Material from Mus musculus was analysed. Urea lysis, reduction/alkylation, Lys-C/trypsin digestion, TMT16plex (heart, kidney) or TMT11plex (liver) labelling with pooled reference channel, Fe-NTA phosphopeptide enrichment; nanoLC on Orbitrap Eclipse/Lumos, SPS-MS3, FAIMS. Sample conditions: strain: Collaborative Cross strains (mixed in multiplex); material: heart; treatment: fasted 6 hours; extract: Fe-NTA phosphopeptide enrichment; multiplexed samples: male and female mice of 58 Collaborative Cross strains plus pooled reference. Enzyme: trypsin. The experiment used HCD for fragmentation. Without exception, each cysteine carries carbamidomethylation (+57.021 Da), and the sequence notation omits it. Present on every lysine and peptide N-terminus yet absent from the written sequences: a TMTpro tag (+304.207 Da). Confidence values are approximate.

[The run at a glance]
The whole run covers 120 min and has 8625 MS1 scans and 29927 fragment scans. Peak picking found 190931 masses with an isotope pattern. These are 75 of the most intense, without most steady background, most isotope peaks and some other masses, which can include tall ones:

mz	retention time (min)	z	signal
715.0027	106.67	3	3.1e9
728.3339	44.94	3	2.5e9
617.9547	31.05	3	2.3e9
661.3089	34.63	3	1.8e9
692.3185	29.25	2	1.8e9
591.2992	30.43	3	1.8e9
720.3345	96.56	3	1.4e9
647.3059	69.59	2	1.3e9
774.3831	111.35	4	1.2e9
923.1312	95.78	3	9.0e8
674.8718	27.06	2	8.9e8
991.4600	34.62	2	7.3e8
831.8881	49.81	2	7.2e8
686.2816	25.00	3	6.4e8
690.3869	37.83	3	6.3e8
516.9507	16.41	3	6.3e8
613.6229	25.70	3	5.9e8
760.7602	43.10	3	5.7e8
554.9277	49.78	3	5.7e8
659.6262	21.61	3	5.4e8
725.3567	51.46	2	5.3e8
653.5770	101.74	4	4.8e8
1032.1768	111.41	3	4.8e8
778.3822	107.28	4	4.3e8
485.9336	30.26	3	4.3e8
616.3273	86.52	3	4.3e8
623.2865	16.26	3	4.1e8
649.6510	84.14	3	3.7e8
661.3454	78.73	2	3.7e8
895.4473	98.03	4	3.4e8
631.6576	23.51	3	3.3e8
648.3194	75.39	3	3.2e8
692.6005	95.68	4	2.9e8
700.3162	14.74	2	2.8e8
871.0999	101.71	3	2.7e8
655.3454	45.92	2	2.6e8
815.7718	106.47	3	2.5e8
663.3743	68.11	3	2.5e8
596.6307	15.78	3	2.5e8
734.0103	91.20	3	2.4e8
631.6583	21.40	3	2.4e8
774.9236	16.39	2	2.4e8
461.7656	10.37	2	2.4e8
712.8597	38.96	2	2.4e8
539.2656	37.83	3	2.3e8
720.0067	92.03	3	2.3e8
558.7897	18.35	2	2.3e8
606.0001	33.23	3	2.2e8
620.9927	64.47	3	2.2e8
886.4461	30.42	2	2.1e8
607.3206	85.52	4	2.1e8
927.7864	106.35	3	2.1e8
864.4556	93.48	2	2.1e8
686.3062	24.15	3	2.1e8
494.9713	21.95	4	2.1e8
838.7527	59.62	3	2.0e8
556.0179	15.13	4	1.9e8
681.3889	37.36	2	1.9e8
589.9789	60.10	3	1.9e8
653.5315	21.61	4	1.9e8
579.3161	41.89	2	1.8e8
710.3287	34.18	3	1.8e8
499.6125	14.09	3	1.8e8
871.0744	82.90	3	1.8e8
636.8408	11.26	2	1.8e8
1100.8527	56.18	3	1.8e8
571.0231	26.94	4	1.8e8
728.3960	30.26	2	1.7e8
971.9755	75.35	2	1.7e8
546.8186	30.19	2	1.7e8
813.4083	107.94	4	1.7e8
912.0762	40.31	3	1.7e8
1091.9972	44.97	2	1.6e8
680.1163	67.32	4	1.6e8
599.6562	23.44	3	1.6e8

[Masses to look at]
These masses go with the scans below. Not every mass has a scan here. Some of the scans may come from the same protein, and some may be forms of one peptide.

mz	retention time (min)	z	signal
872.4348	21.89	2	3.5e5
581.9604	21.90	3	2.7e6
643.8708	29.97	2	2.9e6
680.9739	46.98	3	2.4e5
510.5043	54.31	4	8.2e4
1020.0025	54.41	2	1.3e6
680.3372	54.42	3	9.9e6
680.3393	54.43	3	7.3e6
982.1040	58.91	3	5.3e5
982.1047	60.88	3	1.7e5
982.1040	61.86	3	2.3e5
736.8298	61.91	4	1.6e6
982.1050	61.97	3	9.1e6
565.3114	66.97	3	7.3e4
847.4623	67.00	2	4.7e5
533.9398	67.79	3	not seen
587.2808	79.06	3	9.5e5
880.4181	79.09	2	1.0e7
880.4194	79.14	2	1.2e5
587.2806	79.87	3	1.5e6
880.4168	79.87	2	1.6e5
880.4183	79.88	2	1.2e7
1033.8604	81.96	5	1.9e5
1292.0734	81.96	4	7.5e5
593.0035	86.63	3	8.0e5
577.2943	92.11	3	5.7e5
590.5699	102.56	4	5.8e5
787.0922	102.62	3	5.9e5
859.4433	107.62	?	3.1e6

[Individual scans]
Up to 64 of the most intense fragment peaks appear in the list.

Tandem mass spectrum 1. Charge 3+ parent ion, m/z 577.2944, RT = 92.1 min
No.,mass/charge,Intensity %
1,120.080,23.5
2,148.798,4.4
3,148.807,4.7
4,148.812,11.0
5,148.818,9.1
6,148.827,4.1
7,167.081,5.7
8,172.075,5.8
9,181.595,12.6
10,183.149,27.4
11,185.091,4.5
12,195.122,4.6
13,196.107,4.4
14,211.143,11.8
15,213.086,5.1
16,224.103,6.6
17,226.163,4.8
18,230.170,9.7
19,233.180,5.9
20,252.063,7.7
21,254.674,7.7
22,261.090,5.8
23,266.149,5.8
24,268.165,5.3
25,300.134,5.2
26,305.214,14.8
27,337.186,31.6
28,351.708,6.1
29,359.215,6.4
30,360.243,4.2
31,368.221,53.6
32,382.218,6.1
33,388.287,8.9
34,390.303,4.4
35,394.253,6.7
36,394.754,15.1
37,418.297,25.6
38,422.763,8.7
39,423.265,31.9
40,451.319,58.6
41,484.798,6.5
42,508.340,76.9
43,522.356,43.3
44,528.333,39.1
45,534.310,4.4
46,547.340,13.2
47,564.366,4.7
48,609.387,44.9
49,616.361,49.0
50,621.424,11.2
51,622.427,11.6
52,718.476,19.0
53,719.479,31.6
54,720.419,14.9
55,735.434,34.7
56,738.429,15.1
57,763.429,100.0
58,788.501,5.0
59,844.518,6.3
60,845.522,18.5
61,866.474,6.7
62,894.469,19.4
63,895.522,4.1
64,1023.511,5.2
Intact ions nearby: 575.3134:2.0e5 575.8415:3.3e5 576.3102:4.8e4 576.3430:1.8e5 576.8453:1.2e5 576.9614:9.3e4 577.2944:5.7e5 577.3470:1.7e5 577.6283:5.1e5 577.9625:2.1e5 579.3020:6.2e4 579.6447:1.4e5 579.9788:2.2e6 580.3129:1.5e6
Proposed sequence: LES[Phospho]FMETGK [99%]
Fragment matches: 120.080 imm F, 226.163 y1++, 254.674 y2++, 261.090 internal-ME, 305.214 whole tag, 390.303 a1, 418.297 b1, 451.319 y1, 508.340 y2, 547.340 b2, 609.387 y3, 616.361 b3-H3PO4, 720.419 y4-H2O, 738.429 y4, 763.429 b4-H3PO4, 894.469 b5-H3PO4, 1023.511 b6-H3PO4

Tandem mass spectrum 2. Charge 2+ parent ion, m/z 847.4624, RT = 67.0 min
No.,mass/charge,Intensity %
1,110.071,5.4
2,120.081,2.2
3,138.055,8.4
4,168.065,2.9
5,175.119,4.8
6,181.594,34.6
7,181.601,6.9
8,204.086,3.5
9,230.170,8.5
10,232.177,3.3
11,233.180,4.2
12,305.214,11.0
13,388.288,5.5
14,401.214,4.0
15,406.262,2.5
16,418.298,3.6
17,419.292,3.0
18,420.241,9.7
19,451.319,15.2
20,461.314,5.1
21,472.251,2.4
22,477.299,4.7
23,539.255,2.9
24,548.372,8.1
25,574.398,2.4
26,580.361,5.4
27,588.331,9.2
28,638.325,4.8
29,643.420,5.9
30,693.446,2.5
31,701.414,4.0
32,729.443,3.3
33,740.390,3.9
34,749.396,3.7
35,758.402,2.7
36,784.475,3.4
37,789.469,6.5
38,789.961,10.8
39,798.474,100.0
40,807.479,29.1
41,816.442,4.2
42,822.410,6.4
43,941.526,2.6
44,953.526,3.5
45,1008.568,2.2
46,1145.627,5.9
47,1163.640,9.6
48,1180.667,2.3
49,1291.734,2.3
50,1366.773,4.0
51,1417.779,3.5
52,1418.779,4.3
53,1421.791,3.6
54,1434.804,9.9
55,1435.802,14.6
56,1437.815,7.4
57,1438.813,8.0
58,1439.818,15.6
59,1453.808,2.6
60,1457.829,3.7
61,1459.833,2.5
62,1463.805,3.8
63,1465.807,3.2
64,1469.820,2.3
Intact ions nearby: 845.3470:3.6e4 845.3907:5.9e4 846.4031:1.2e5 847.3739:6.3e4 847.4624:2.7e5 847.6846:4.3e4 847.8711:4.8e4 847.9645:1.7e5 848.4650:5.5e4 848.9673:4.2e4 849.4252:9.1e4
Proposed sequence: RLS[Phospho]MEIEK [99%]
Fragment matches: 305.214 whole tag, 451.319 y1, 461.314 b1, 574.398 b2, 580.361 y2, 643.420 b3-H3PO4, 693.446 y3, 798.474 parent-H3PO4++, 953.526 y5, 1145.627 b7-H3PO4

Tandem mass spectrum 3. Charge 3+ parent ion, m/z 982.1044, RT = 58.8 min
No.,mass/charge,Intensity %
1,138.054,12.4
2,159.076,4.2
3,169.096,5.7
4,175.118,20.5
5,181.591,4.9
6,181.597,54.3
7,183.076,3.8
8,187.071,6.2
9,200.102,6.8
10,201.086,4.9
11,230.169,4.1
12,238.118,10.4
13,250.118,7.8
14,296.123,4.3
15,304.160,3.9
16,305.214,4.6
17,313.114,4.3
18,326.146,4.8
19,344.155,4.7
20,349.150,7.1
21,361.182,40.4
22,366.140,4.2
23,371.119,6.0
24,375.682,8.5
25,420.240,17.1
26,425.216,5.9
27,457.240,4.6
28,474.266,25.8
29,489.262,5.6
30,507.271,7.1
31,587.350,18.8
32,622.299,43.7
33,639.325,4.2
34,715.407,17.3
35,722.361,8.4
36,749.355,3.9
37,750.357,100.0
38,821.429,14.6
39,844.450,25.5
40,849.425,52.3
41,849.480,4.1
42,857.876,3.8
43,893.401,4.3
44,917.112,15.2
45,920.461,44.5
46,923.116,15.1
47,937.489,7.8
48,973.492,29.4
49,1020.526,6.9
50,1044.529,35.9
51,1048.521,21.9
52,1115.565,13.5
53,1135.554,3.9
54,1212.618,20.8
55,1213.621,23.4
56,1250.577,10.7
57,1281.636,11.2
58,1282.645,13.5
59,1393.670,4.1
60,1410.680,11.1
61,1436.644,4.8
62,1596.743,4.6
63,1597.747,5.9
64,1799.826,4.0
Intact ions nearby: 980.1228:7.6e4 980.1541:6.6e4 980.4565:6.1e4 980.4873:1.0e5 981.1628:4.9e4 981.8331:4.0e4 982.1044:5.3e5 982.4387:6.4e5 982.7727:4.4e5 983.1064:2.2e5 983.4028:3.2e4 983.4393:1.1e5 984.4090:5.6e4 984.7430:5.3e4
Proposed sequence: DSDQVAQSDGEES[Phospho]PAAEEQLLGER [99%]
Fragment matches: 159.076 internal-GE-CO, 169.096 internal-PA, 175.118 y1, 183.076 internal-AE-H2O, 187.071 internal-GE, 200.102 internal-AQ, 201.086 internal-AE, 304.160 y2, 305.214 whole tag, 344.155 y3-NH3, 361.182 y3, 420.240 b1, 457.240 y4-NH3, 474.266 y4, 489.262 b2-H2O, 507.271 b2, 587.350 y5, 622.299 b3, 715.407 y6, 722.361 a4, 750.357 b4, 821.429 a5, 844.450 y7, 849.425 b5, 920.461 b6, 973.492 y8, 1020.526 a7, 1044.529 y9, 1048.521 b7, 1115.565 y10, 1135.554 b8, 1212.618 y11, 1213.621 y11 13C, 1250.577 b9, 1281.636 y12-H3PO4, 1282.645 y12-H3PO4 13C, 1410.680 y13-H3PO4, 1436.644 b11, 1596.743 y15-H3PO4, 1597.747 y15-H3PO4 13C

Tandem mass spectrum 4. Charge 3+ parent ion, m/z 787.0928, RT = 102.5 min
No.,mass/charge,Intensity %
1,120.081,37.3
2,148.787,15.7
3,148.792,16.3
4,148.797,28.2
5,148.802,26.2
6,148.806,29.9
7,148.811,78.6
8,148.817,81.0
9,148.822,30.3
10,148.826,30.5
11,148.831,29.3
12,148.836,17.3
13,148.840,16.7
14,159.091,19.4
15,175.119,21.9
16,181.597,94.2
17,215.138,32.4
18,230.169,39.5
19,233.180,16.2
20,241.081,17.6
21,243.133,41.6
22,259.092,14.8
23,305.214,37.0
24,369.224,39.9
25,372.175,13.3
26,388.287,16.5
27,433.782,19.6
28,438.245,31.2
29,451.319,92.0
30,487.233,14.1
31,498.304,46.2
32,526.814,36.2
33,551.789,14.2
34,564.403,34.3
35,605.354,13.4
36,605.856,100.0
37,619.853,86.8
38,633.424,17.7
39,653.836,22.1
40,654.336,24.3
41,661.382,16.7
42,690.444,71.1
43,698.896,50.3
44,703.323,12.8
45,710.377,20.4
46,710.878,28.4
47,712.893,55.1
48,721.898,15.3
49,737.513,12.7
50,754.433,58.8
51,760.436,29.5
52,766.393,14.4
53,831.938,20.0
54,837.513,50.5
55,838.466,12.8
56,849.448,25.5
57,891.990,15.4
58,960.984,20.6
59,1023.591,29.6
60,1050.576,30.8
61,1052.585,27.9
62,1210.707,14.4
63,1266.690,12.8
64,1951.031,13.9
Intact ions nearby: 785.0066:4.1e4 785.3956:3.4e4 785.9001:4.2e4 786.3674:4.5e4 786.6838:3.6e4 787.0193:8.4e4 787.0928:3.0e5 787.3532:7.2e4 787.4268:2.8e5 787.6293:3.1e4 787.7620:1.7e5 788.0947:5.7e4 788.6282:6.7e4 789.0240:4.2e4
Proposed sequence: KEEGWWFGS[Phospho]LK [99%]
Fragment matches: 120.081 imm F, 159.091 imm W, 305.214 whole tag, 433.782 b2++, 451.319 y1, 498.304 b3++, 526.814 b4++, 564.403 y2, 619.853 b5++, 633.424 y3-H3PO4, 690.444 y4-H3PO4, 712.893 b6++, 737.513 b1, 754.433 parent-H3PO4+++, 837.513 y5-H3PO4, 849.448 b9-H3PO4++, 1023.591 y6-H3PO4, 1266.690 y8-H3PO4

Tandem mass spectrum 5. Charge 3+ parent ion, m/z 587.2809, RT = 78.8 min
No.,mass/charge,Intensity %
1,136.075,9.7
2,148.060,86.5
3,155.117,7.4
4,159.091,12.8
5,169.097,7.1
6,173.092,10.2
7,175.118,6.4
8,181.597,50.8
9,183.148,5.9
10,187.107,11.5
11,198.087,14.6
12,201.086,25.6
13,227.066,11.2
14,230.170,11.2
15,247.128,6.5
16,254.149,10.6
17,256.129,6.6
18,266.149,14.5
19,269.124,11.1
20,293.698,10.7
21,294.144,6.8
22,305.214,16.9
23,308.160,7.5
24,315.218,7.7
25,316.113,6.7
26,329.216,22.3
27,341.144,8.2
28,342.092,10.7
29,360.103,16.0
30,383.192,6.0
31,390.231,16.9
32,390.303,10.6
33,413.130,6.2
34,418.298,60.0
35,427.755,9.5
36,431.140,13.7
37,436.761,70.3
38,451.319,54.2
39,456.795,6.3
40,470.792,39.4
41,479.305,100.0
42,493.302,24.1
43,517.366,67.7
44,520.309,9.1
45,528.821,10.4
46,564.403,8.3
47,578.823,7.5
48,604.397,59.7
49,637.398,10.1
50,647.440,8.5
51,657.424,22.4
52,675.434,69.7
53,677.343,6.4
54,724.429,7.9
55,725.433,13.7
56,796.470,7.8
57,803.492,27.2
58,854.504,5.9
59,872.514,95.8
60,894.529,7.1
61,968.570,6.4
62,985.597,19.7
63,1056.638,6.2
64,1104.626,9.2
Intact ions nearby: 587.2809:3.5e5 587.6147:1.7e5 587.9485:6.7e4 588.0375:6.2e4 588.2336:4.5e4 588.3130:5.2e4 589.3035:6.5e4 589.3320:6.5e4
Proposed sequence: IVSAQS[Phospho]LAEDDVE [99%]
Fragment matches: 148.060 y1, 247.128 y2, 305.214 whole tag, 316.113 internal-AED, 342.092 internal-EDD-H2O, 360.103 internal-EDD, 390.303 a1, 418.298 b1, 431.140 internal-AEDD, 517.366 b2, 604.397 b3, 647.440 a4, 657.424 b4-H2O, 675.434 b4, 803.492 b5, 872.514 b6-H3PO4, 985.597 b7-H3PO4, 1056.638 b8-H3PO4

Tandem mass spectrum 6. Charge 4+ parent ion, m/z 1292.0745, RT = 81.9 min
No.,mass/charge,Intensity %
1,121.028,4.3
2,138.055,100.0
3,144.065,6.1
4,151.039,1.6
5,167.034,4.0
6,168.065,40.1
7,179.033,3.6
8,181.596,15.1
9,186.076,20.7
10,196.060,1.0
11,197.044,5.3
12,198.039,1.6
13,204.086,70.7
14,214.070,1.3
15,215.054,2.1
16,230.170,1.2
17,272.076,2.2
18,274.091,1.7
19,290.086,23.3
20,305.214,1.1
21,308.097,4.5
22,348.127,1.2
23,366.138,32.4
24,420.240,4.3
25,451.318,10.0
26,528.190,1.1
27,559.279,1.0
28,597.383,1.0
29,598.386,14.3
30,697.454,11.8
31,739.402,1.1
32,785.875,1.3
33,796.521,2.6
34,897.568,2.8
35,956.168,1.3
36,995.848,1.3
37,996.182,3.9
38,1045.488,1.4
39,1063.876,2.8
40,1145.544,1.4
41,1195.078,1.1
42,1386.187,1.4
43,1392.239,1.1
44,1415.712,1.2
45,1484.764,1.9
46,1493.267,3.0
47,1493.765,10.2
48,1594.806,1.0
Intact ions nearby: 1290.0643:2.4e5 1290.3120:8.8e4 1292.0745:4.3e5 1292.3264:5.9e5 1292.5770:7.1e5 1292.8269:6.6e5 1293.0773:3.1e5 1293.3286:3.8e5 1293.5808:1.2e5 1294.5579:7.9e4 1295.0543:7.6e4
Proposed sequence: DYRPSAGNNSLYQDTVVFK with an N-glycan of about 2383 Da, composition not settled [90%]
Fragment matches: 138.055 ox HexNAc fragment, 144.065 ox HexNAc fragment, 168.065 ox HexNAc-2H2O, 186.076 ox HexNAc-H2O, 204.086 ox HexNAc, 290.086 ox NeuGc-H2O, 305.214 whole tag, 308.097 ox NeuGc, 366.138 ox HexHexNAc, 420.240 b1, 451.318 y1, 528.190 ox Hex2HexNAc, 598.386 y2, 697.454 y3, 739.402 b3, 796.521 y4, 897.568 y5, 995.848 Y1+++, 996.182 Y1+++ 13C, 1493.267 Y1++, 1493.765 Y1++ 13C, 1594.806 Y2++

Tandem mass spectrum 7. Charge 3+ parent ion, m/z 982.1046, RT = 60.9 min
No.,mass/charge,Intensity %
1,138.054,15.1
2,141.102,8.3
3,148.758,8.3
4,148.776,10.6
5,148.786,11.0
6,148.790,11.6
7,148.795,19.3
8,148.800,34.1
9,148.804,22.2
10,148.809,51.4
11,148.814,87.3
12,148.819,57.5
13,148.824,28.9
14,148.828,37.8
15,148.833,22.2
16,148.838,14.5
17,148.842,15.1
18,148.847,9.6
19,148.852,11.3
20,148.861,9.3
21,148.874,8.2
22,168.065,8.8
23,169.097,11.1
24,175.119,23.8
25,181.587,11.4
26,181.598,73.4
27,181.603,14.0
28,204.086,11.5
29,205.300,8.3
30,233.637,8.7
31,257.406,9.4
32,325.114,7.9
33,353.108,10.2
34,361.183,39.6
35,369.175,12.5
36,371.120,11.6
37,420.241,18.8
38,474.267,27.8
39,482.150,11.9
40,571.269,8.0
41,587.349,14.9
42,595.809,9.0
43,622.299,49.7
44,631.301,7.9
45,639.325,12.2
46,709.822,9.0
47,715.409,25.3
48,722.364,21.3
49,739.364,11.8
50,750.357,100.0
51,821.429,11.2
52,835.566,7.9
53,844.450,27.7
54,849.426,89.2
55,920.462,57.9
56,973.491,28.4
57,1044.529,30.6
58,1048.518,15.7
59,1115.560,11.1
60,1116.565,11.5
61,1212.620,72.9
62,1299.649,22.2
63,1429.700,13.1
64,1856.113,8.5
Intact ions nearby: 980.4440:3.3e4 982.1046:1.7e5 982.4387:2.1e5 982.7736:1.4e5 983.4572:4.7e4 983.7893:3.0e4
The same precursor as scan 3, but 2 min later. A modification may sit on another residue here, which would move the fragments between the two sites. The peaks in common include that scan's y4, y5, y6, y7, y8, y9, y10 and y11.
Proposed sequence: DSDQVAQS[Phospho]DGEESPAAEEQLLGER [95%]
Fragment matches: 141.102 internal-PA-CO, 169.097 internal-PA, 175.119 y1, 361.183 y3, 369.175 internal-PAAE, 420.241 b1, 474.267 y4, 587.349 y5, 622.299 b3, 715.409 y6, 722.364 a4, 750.357 b4, 821.429 a5, 844.450 y7, 849.426 b5, 920.462 b6, 973.491 y8, 1044.529 y9, 1048.518 b7, 1115.560 y10, 1116.565 y10 13C, 1212.620 y11, 1299.649 y12

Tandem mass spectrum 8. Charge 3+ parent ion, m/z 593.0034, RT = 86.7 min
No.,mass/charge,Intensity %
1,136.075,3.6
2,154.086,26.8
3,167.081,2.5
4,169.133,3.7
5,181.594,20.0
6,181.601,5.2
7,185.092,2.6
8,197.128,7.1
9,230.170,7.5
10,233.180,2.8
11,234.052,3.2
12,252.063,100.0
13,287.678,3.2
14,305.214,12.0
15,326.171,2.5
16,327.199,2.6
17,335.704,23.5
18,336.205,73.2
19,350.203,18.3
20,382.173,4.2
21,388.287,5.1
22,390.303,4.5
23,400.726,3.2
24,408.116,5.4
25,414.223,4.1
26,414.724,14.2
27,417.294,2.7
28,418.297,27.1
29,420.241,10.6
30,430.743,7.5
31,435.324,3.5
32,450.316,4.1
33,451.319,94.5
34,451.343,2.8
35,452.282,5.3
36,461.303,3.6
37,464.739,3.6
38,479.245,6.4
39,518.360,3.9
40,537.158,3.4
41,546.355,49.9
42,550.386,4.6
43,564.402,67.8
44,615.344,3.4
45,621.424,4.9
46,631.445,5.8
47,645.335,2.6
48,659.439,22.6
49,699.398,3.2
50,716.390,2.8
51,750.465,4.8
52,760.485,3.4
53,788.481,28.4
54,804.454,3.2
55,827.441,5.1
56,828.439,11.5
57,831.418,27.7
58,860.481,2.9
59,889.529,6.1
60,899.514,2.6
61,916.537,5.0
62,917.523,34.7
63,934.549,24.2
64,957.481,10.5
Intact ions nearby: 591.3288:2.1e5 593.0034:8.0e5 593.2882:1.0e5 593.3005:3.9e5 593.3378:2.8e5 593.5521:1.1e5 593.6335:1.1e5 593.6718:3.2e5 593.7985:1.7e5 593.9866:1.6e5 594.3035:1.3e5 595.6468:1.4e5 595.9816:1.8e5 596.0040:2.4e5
Proposed sequence: FYTDPVEAVK [98%]
Fragment matches: 136.075 imm Y, 305.214 whole tag, 451.319 y1, 452.282 b1, 550.386 y2, 615.344 b2, 621.424 y3, 716.390 b3, 750.465 y4, 831.418 b4

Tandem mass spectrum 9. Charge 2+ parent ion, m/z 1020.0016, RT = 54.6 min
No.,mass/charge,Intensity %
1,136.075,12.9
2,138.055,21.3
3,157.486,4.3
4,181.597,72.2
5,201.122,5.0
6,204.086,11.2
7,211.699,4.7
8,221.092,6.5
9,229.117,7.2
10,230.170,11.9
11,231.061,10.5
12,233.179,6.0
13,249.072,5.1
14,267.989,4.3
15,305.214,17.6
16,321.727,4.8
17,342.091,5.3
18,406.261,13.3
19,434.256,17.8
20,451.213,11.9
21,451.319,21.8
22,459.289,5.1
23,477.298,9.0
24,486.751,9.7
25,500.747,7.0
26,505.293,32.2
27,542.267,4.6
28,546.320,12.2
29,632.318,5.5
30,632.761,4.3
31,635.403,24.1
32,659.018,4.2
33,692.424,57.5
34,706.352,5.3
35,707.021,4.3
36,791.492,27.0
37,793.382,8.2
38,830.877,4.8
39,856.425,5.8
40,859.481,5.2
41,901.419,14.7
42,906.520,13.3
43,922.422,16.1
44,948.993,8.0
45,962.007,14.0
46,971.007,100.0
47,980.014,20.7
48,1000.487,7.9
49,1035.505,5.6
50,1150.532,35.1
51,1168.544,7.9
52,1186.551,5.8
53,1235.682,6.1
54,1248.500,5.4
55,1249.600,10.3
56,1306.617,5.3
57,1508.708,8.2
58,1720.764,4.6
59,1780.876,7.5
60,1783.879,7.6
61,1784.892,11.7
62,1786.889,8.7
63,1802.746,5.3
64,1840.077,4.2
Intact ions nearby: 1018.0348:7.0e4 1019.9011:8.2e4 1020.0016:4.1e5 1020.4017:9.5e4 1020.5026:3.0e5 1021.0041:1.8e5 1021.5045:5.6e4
Proposed sequence: TAS[Phospho]CSELDVGPSK [98%]
Fragment matches: 201.122 internal-LD-CO, 229.117 internal-LD, 305.214 whole tag, 406.261 b1, 451.319 y1, 459.289 b2-H2O, 477.298 b2, 546.320 b3-H3PO4, 635.403 y3, 692.424 y4, 706.352 b4-H3PO4, 791.492 y5, 793.382 b5-H3PO4, 906.520 y6, 922.422 b6-H3PO4, 971.007 parent-H3PO4++, 1035.505 b7-H3PO4, 1150.532 b8-H3PO4, 1235.682 y9, 1248.500 b8, 1249.600 b9-H3PO4, 1306.617 b10-H3PO4

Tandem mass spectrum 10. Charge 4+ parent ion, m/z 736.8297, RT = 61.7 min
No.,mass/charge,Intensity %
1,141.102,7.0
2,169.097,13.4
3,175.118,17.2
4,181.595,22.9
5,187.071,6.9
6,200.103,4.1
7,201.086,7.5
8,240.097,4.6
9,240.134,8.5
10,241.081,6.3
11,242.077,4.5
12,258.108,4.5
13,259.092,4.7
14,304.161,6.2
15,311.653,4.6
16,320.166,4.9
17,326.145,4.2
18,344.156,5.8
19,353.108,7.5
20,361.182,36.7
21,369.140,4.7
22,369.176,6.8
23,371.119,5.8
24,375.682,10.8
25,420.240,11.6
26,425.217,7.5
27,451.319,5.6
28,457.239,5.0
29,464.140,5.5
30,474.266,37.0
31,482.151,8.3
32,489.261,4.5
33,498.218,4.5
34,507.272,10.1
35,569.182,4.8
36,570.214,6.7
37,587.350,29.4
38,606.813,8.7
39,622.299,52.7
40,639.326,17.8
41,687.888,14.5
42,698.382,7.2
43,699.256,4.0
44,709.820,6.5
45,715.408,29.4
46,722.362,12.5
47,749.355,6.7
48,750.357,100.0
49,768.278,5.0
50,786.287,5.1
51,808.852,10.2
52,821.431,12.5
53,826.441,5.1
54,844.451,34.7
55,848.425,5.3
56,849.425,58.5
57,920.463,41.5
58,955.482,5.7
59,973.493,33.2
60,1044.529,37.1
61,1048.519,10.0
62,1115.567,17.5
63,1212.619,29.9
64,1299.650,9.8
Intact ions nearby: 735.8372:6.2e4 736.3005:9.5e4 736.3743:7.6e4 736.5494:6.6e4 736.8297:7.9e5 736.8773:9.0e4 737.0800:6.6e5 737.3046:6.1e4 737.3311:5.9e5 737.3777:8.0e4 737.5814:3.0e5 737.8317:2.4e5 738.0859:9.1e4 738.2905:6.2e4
The same neutral mass as scan 3, in a different charge state, but 3 min later. A modification may sit on another residue here, which would move the fragments between the two sites. Shared peaks include scan 3's y4, y5, y6, y7, y8, y9, y10 and y11.
Proposed sequence: DSDQVAQS[Phospho]DGEESPAAEEQLLGER [85%]; or DSDQVAQSDGEES[Phospho]PAAEEQLLGER [10%]
These differ only in where the modification sits.
Fragment matches (first sequence): 141.102 internal-PA-CO, 169.097 internal-PA, 175.118 y1, 187.071 internal-GE, 200.103 internal-AQ, 201.086 internal-AE, 240.097 internal-EQ-H2O, 240.134 internal-PAA, 241.081 internal-EE-H2O, 258.108 internal-EQ, 259.092 internal-EE, 304.161 y2, 344.156 y3-NH3, 361.182 y3, 369.176 internal-PAAE, 420.240 b1, 457.239 y4-NH3, 474.266 y4, 489.261 b2-H2O, 498.218 internal-PAAEE, 507.272 b2, 587.350 y5, 606.813 y11++, 622.299 b3, 698.382 y6-NH3, 715.408 y6, 722.362 a4, 750.357 b4, 821.431 a5, 826.441 y7-H2O, 844.451 y7, 849.425 b5, 920.463 b6, 955.482 y8-H2O, 973.493 y8, 1044.529 y9, 1048.519 b7, 1115.567 y10, 1212.619 y11, 1299.650 y12

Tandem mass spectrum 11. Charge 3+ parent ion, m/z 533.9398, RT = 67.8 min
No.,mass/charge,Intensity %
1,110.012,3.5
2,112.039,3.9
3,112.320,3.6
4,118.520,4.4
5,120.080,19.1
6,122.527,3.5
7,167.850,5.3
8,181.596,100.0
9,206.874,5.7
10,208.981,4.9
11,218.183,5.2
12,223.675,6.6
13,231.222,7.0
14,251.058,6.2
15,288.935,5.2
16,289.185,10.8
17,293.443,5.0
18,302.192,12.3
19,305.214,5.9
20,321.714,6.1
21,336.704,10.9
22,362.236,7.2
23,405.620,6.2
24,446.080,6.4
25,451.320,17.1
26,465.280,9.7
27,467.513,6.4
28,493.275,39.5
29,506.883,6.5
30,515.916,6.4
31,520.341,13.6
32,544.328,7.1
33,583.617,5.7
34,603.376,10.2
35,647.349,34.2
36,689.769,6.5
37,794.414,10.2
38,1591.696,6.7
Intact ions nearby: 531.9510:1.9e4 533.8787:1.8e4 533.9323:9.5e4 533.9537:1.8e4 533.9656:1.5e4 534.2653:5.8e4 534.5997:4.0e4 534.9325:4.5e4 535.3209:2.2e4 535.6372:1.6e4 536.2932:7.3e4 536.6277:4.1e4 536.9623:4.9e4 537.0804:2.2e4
Proposed sequence: GMPGFSTS[Phospho]K [70%]
Fragment matches: 120.080 imm F, 305.214 whole tag, 362.236 b1, 451.320 y1, 465.280 a2, 493.275 b2, 520.341 y2-H3PO4, 647.349 b4, 794.414 b5

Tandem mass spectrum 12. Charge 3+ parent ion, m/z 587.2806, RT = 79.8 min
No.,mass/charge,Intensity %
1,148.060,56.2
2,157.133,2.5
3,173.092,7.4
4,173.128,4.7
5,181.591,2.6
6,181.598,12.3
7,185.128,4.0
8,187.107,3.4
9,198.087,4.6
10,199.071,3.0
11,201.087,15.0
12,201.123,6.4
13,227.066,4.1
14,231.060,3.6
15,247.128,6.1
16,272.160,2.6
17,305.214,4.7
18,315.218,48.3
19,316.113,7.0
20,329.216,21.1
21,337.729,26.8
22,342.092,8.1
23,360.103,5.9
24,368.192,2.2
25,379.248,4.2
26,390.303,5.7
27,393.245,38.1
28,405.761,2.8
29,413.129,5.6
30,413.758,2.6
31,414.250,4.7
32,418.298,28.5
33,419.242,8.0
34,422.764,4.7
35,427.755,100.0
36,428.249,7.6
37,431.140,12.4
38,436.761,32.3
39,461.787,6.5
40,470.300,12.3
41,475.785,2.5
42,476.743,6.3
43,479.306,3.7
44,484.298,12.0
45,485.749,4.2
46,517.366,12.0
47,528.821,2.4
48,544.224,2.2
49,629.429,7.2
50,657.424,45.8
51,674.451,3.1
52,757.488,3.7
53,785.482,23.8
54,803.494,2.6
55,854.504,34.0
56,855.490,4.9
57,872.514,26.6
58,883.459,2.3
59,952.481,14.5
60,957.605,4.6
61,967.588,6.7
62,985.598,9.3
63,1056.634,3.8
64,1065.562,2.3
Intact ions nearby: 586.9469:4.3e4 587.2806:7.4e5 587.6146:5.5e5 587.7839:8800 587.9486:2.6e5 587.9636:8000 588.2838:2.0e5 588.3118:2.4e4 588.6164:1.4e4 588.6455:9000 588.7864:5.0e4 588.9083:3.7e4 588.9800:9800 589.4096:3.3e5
The same precursor as scan 5. A modification may sit on another residue here, which would move the fragments between the two sites. The peaks in common include that scan's b1, b2, y1 and y2.
Proposed sequence: IVS[Phospho]AQSLAEDDVE [99%]
Fragment matches: 148.060 y1, 247.128 y2, 272.160 internal-SLA, 305.214 whole tag, 316.113 internal-AED, 342.092 internal-EDD-H2O, 360.103 internal-EDD, 390.303 a1, 418.298 b1, 431.140 internal-AEDD, 517.366 b2, 657.424 b4-H3PO4, 785.482 b5-H3PO4, 872.514 b6-H3PO4, 883.459 b5, 952.481 b6-H2O, 985.598 b7-H3PO4, 1056.634 b8-H3PO4, 1065.562 b7-H2O

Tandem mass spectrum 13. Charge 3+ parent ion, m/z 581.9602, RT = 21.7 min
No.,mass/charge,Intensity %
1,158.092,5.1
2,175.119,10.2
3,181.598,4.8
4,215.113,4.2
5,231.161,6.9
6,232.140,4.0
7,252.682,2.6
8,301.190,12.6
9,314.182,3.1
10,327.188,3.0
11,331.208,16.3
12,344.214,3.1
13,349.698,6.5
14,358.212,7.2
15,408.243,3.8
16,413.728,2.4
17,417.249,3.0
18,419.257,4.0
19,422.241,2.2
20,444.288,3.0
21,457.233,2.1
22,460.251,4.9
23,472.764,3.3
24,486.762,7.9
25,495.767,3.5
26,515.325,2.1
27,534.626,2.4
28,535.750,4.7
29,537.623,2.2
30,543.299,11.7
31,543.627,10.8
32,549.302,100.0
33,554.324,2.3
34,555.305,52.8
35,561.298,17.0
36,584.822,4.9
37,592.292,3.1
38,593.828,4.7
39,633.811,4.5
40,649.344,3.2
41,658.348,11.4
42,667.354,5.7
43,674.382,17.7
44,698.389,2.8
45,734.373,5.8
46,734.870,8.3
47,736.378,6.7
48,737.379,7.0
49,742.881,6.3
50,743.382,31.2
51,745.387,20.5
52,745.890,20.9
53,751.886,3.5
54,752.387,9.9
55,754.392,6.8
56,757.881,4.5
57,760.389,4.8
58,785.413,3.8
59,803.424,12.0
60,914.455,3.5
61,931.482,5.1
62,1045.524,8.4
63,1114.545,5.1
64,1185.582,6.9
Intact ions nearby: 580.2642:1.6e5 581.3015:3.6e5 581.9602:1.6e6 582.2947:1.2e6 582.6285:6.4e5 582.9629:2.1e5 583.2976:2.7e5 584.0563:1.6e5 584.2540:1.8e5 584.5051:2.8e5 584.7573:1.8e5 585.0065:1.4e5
Proposed sequence: RAS[Phospho]NQELTEVGR [99%]
Fragment matches: 158.092 y1-NH3, 175.119 y1, 215.113 y2-NH3, 231.161 b1++, 232.140 y2, 301.190 b3-H3PO4++, 314.182 y3-NH3, 331.208 y3, 358.212 b4-H3PO4++, 422.241 b5-H3PO4++, 460.251 y4, 486.762 b6-H3PO4++, 515.325 b2-NH3, 535.750 b6++, 543.299 b7-H3PO4++, 549.302 parent-H3PO4+++, 561.298 y5, 592.292 b7++, 593.828 b8-H3PO4++, 633.811 b8-H2O++, 658.348 b9-H3PO4++, 674.382 y6, 785.413 y7-H2O, 803.424 y7, 914.455 y8-NH3, 931.482 y8, 1045.524 y9, 1114.545 y10-H3PO4, 1185.582 y11-H3PO4

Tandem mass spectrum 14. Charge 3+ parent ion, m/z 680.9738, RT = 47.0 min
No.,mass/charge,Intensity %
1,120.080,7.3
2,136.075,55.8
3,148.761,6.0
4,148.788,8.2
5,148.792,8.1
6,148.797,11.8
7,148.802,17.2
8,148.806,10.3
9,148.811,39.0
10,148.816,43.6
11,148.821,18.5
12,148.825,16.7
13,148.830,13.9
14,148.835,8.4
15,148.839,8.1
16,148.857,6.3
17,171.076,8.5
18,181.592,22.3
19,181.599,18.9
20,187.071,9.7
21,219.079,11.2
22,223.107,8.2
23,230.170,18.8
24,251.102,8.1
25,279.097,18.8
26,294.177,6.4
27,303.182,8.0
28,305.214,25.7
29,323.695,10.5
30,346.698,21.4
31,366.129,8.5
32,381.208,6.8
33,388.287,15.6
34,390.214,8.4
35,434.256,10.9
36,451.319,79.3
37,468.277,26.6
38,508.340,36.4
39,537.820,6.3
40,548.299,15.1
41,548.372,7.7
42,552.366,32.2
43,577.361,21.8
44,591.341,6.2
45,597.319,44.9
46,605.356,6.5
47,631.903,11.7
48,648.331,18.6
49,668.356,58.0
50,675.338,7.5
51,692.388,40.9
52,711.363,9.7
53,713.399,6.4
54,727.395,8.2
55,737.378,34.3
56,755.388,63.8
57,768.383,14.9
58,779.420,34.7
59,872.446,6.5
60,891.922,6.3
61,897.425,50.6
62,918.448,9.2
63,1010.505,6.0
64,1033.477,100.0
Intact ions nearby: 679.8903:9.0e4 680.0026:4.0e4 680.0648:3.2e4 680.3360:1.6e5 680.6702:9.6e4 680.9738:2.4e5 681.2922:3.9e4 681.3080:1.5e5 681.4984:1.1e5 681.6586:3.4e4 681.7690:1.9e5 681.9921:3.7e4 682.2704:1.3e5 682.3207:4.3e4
Proposed sequence: YEASYDMSDS[Phospho]GK [99%]
Fragment matches: 136.075 imm Y, 219.079 internal-MS, 223.107 internal-SY-CO, 251.102 internal-SY, 279.097 internal-YD, 305.214 whole tag, 346.698 y4-H3PO4++, 366.129 internal-SYD, 390.214 y5-H3PO4++, 451.319 y1, 468.277 b1, 508.340 y2, 577.361 y3-H3PO4, 597.319 b2, 668.356 b3, 675.338 y3, 692.388 y4-H3PO4, 727.395 a4, 737.378 b4-H2O, 755.388 b4, 779.420 y5-H3PO4, 918.448 b5, 1033.477 b6

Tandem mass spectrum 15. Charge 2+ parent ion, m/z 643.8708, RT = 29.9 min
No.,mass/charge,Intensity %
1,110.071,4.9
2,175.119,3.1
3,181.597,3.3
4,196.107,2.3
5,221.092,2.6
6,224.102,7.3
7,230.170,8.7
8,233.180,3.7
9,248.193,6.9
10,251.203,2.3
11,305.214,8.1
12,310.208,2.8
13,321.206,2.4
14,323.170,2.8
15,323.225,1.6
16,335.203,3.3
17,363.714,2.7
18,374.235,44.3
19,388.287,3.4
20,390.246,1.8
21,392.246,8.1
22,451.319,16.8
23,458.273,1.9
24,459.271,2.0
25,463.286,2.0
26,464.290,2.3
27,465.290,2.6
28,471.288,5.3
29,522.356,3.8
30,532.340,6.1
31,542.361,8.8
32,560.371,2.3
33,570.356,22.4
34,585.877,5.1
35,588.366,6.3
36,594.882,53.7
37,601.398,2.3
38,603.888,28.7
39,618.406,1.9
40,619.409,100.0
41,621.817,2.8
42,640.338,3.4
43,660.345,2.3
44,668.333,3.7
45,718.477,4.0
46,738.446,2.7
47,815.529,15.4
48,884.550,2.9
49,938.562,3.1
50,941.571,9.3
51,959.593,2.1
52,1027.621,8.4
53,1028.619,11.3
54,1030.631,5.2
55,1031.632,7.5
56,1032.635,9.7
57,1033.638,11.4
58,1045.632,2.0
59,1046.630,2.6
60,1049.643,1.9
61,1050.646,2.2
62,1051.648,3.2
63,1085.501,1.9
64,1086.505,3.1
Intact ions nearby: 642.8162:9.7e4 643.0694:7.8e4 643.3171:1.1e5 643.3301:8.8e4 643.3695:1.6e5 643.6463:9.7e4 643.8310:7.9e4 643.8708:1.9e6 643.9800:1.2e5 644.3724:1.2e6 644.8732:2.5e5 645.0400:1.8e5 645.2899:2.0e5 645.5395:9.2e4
Proposed sequence: not identified

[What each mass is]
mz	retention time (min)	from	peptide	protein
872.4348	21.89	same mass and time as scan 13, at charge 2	RAS[Phospho]NQELTEVGR	Kif13a
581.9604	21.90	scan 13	RAS[Phospho]NQELTEVGR	Kif13a
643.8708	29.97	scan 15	not assigned	-
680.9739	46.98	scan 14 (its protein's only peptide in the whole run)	YEASYDMSDS[Phospho]GK	Pfkp (rests on one peptide)
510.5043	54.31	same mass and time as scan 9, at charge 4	TAS[Phospho]CSELDVGPSK	Kif13a
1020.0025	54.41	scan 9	TAS[Phospho]CSELDVGPSK	Kif13a
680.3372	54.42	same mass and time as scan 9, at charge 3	TAS[Phospho]CSELDVGPSK	Kif13a
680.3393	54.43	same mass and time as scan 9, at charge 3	TAS[Phospho]CSELDVGPSK	Kif13a
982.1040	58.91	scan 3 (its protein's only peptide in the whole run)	DSDQVAQSDGEES[Phospho]PAAEEQLLGER	Sec31a (rests on one peptide)
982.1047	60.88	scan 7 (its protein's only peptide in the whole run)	DSDQVAQS[Phospho]DGEESPAAEEQLLGER	Sec31a (rests on one peptide)
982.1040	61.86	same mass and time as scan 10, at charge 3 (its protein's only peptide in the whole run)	DSDQVAQS[Phospho]DGEESPAAEEQLLGER (site uncertain)	Sec31a (rests on one peptide)
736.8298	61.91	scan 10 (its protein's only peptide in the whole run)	DSDQVAQS[Phospho]DGEESPAAEEQLLGER (site uncertain)	Sec31a (rests on one peptide)
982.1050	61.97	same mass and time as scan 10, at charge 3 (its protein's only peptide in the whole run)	DSDQVAQS[Phospho]DGEESPAAEEQLLGER (site uncertain)	Sec31a (rests on one peptide)
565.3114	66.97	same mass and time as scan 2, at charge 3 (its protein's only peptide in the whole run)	RLS[Phospho]MEIEK	Nf2 (rests on one peptide)
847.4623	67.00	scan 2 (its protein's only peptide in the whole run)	RLS[Phospho]MEIEK	Nf2 (rests on one peptide)
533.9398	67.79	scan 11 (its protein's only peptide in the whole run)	GMPGFSTS[Phospho]K (uncertain)	Ivd, if the peptide is right (rests on one peptide)
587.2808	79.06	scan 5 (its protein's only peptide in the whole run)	IVSAQS[Phospho]LAEDDVE	Tomm20 (rests on one peptide)
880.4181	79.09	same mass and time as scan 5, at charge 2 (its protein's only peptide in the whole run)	IVSAQS[Phospho]LAEDDVE	Tomm20 (rests on one peptide)
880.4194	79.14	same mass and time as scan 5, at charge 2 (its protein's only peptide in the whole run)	IVSAQS[Phospho]LAEDDVE	Tomm20 (rests on one peptide)
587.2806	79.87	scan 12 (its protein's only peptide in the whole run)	IVS[Phospho]AQSLAEDDVE	Tomm20 (rests on one peptide)
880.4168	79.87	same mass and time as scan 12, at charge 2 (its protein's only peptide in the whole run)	IVS[Phospho]AQSLAEDDVE	Tomm20 (rests on one peptide)
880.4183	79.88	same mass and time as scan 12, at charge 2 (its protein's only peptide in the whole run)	IVS[Phospho]AQSLAEDDVE	Tomm20 (rests on one peptide)
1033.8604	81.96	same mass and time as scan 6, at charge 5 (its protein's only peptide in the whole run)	DYRPSAGNNSLYQDTVVFK plus an N-glycan near 2383 Da; its composition is open	Apoh (rests on one peptide)
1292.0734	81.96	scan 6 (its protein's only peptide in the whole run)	DYRPSAGNNSLYQDTVVFK, glycosylated (about 2383 Da of glycan, composition uncertain)	Apoh (rests on one peptide)
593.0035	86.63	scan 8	FYTDPVEAVK	Oxct1
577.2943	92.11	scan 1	LES[Phospho]FMETGK	Prkra
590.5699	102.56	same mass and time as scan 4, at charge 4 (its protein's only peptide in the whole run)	KEEGWWFGS[Phospho]LK	Nostrin (rests on one peptide)
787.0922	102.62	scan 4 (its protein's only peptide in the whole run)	KEEGWWFGS[Phospho]LK	Nostrin (rests on one peptide)
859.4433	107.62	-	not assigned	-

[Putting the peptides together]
- Scans 9 and 13: 2 peptides of Kinesin-like protein KIF13A (Kif13a, Q9EQW7). These scans cover residues 1598-1609 and 1648-1660 of its 1749 residues.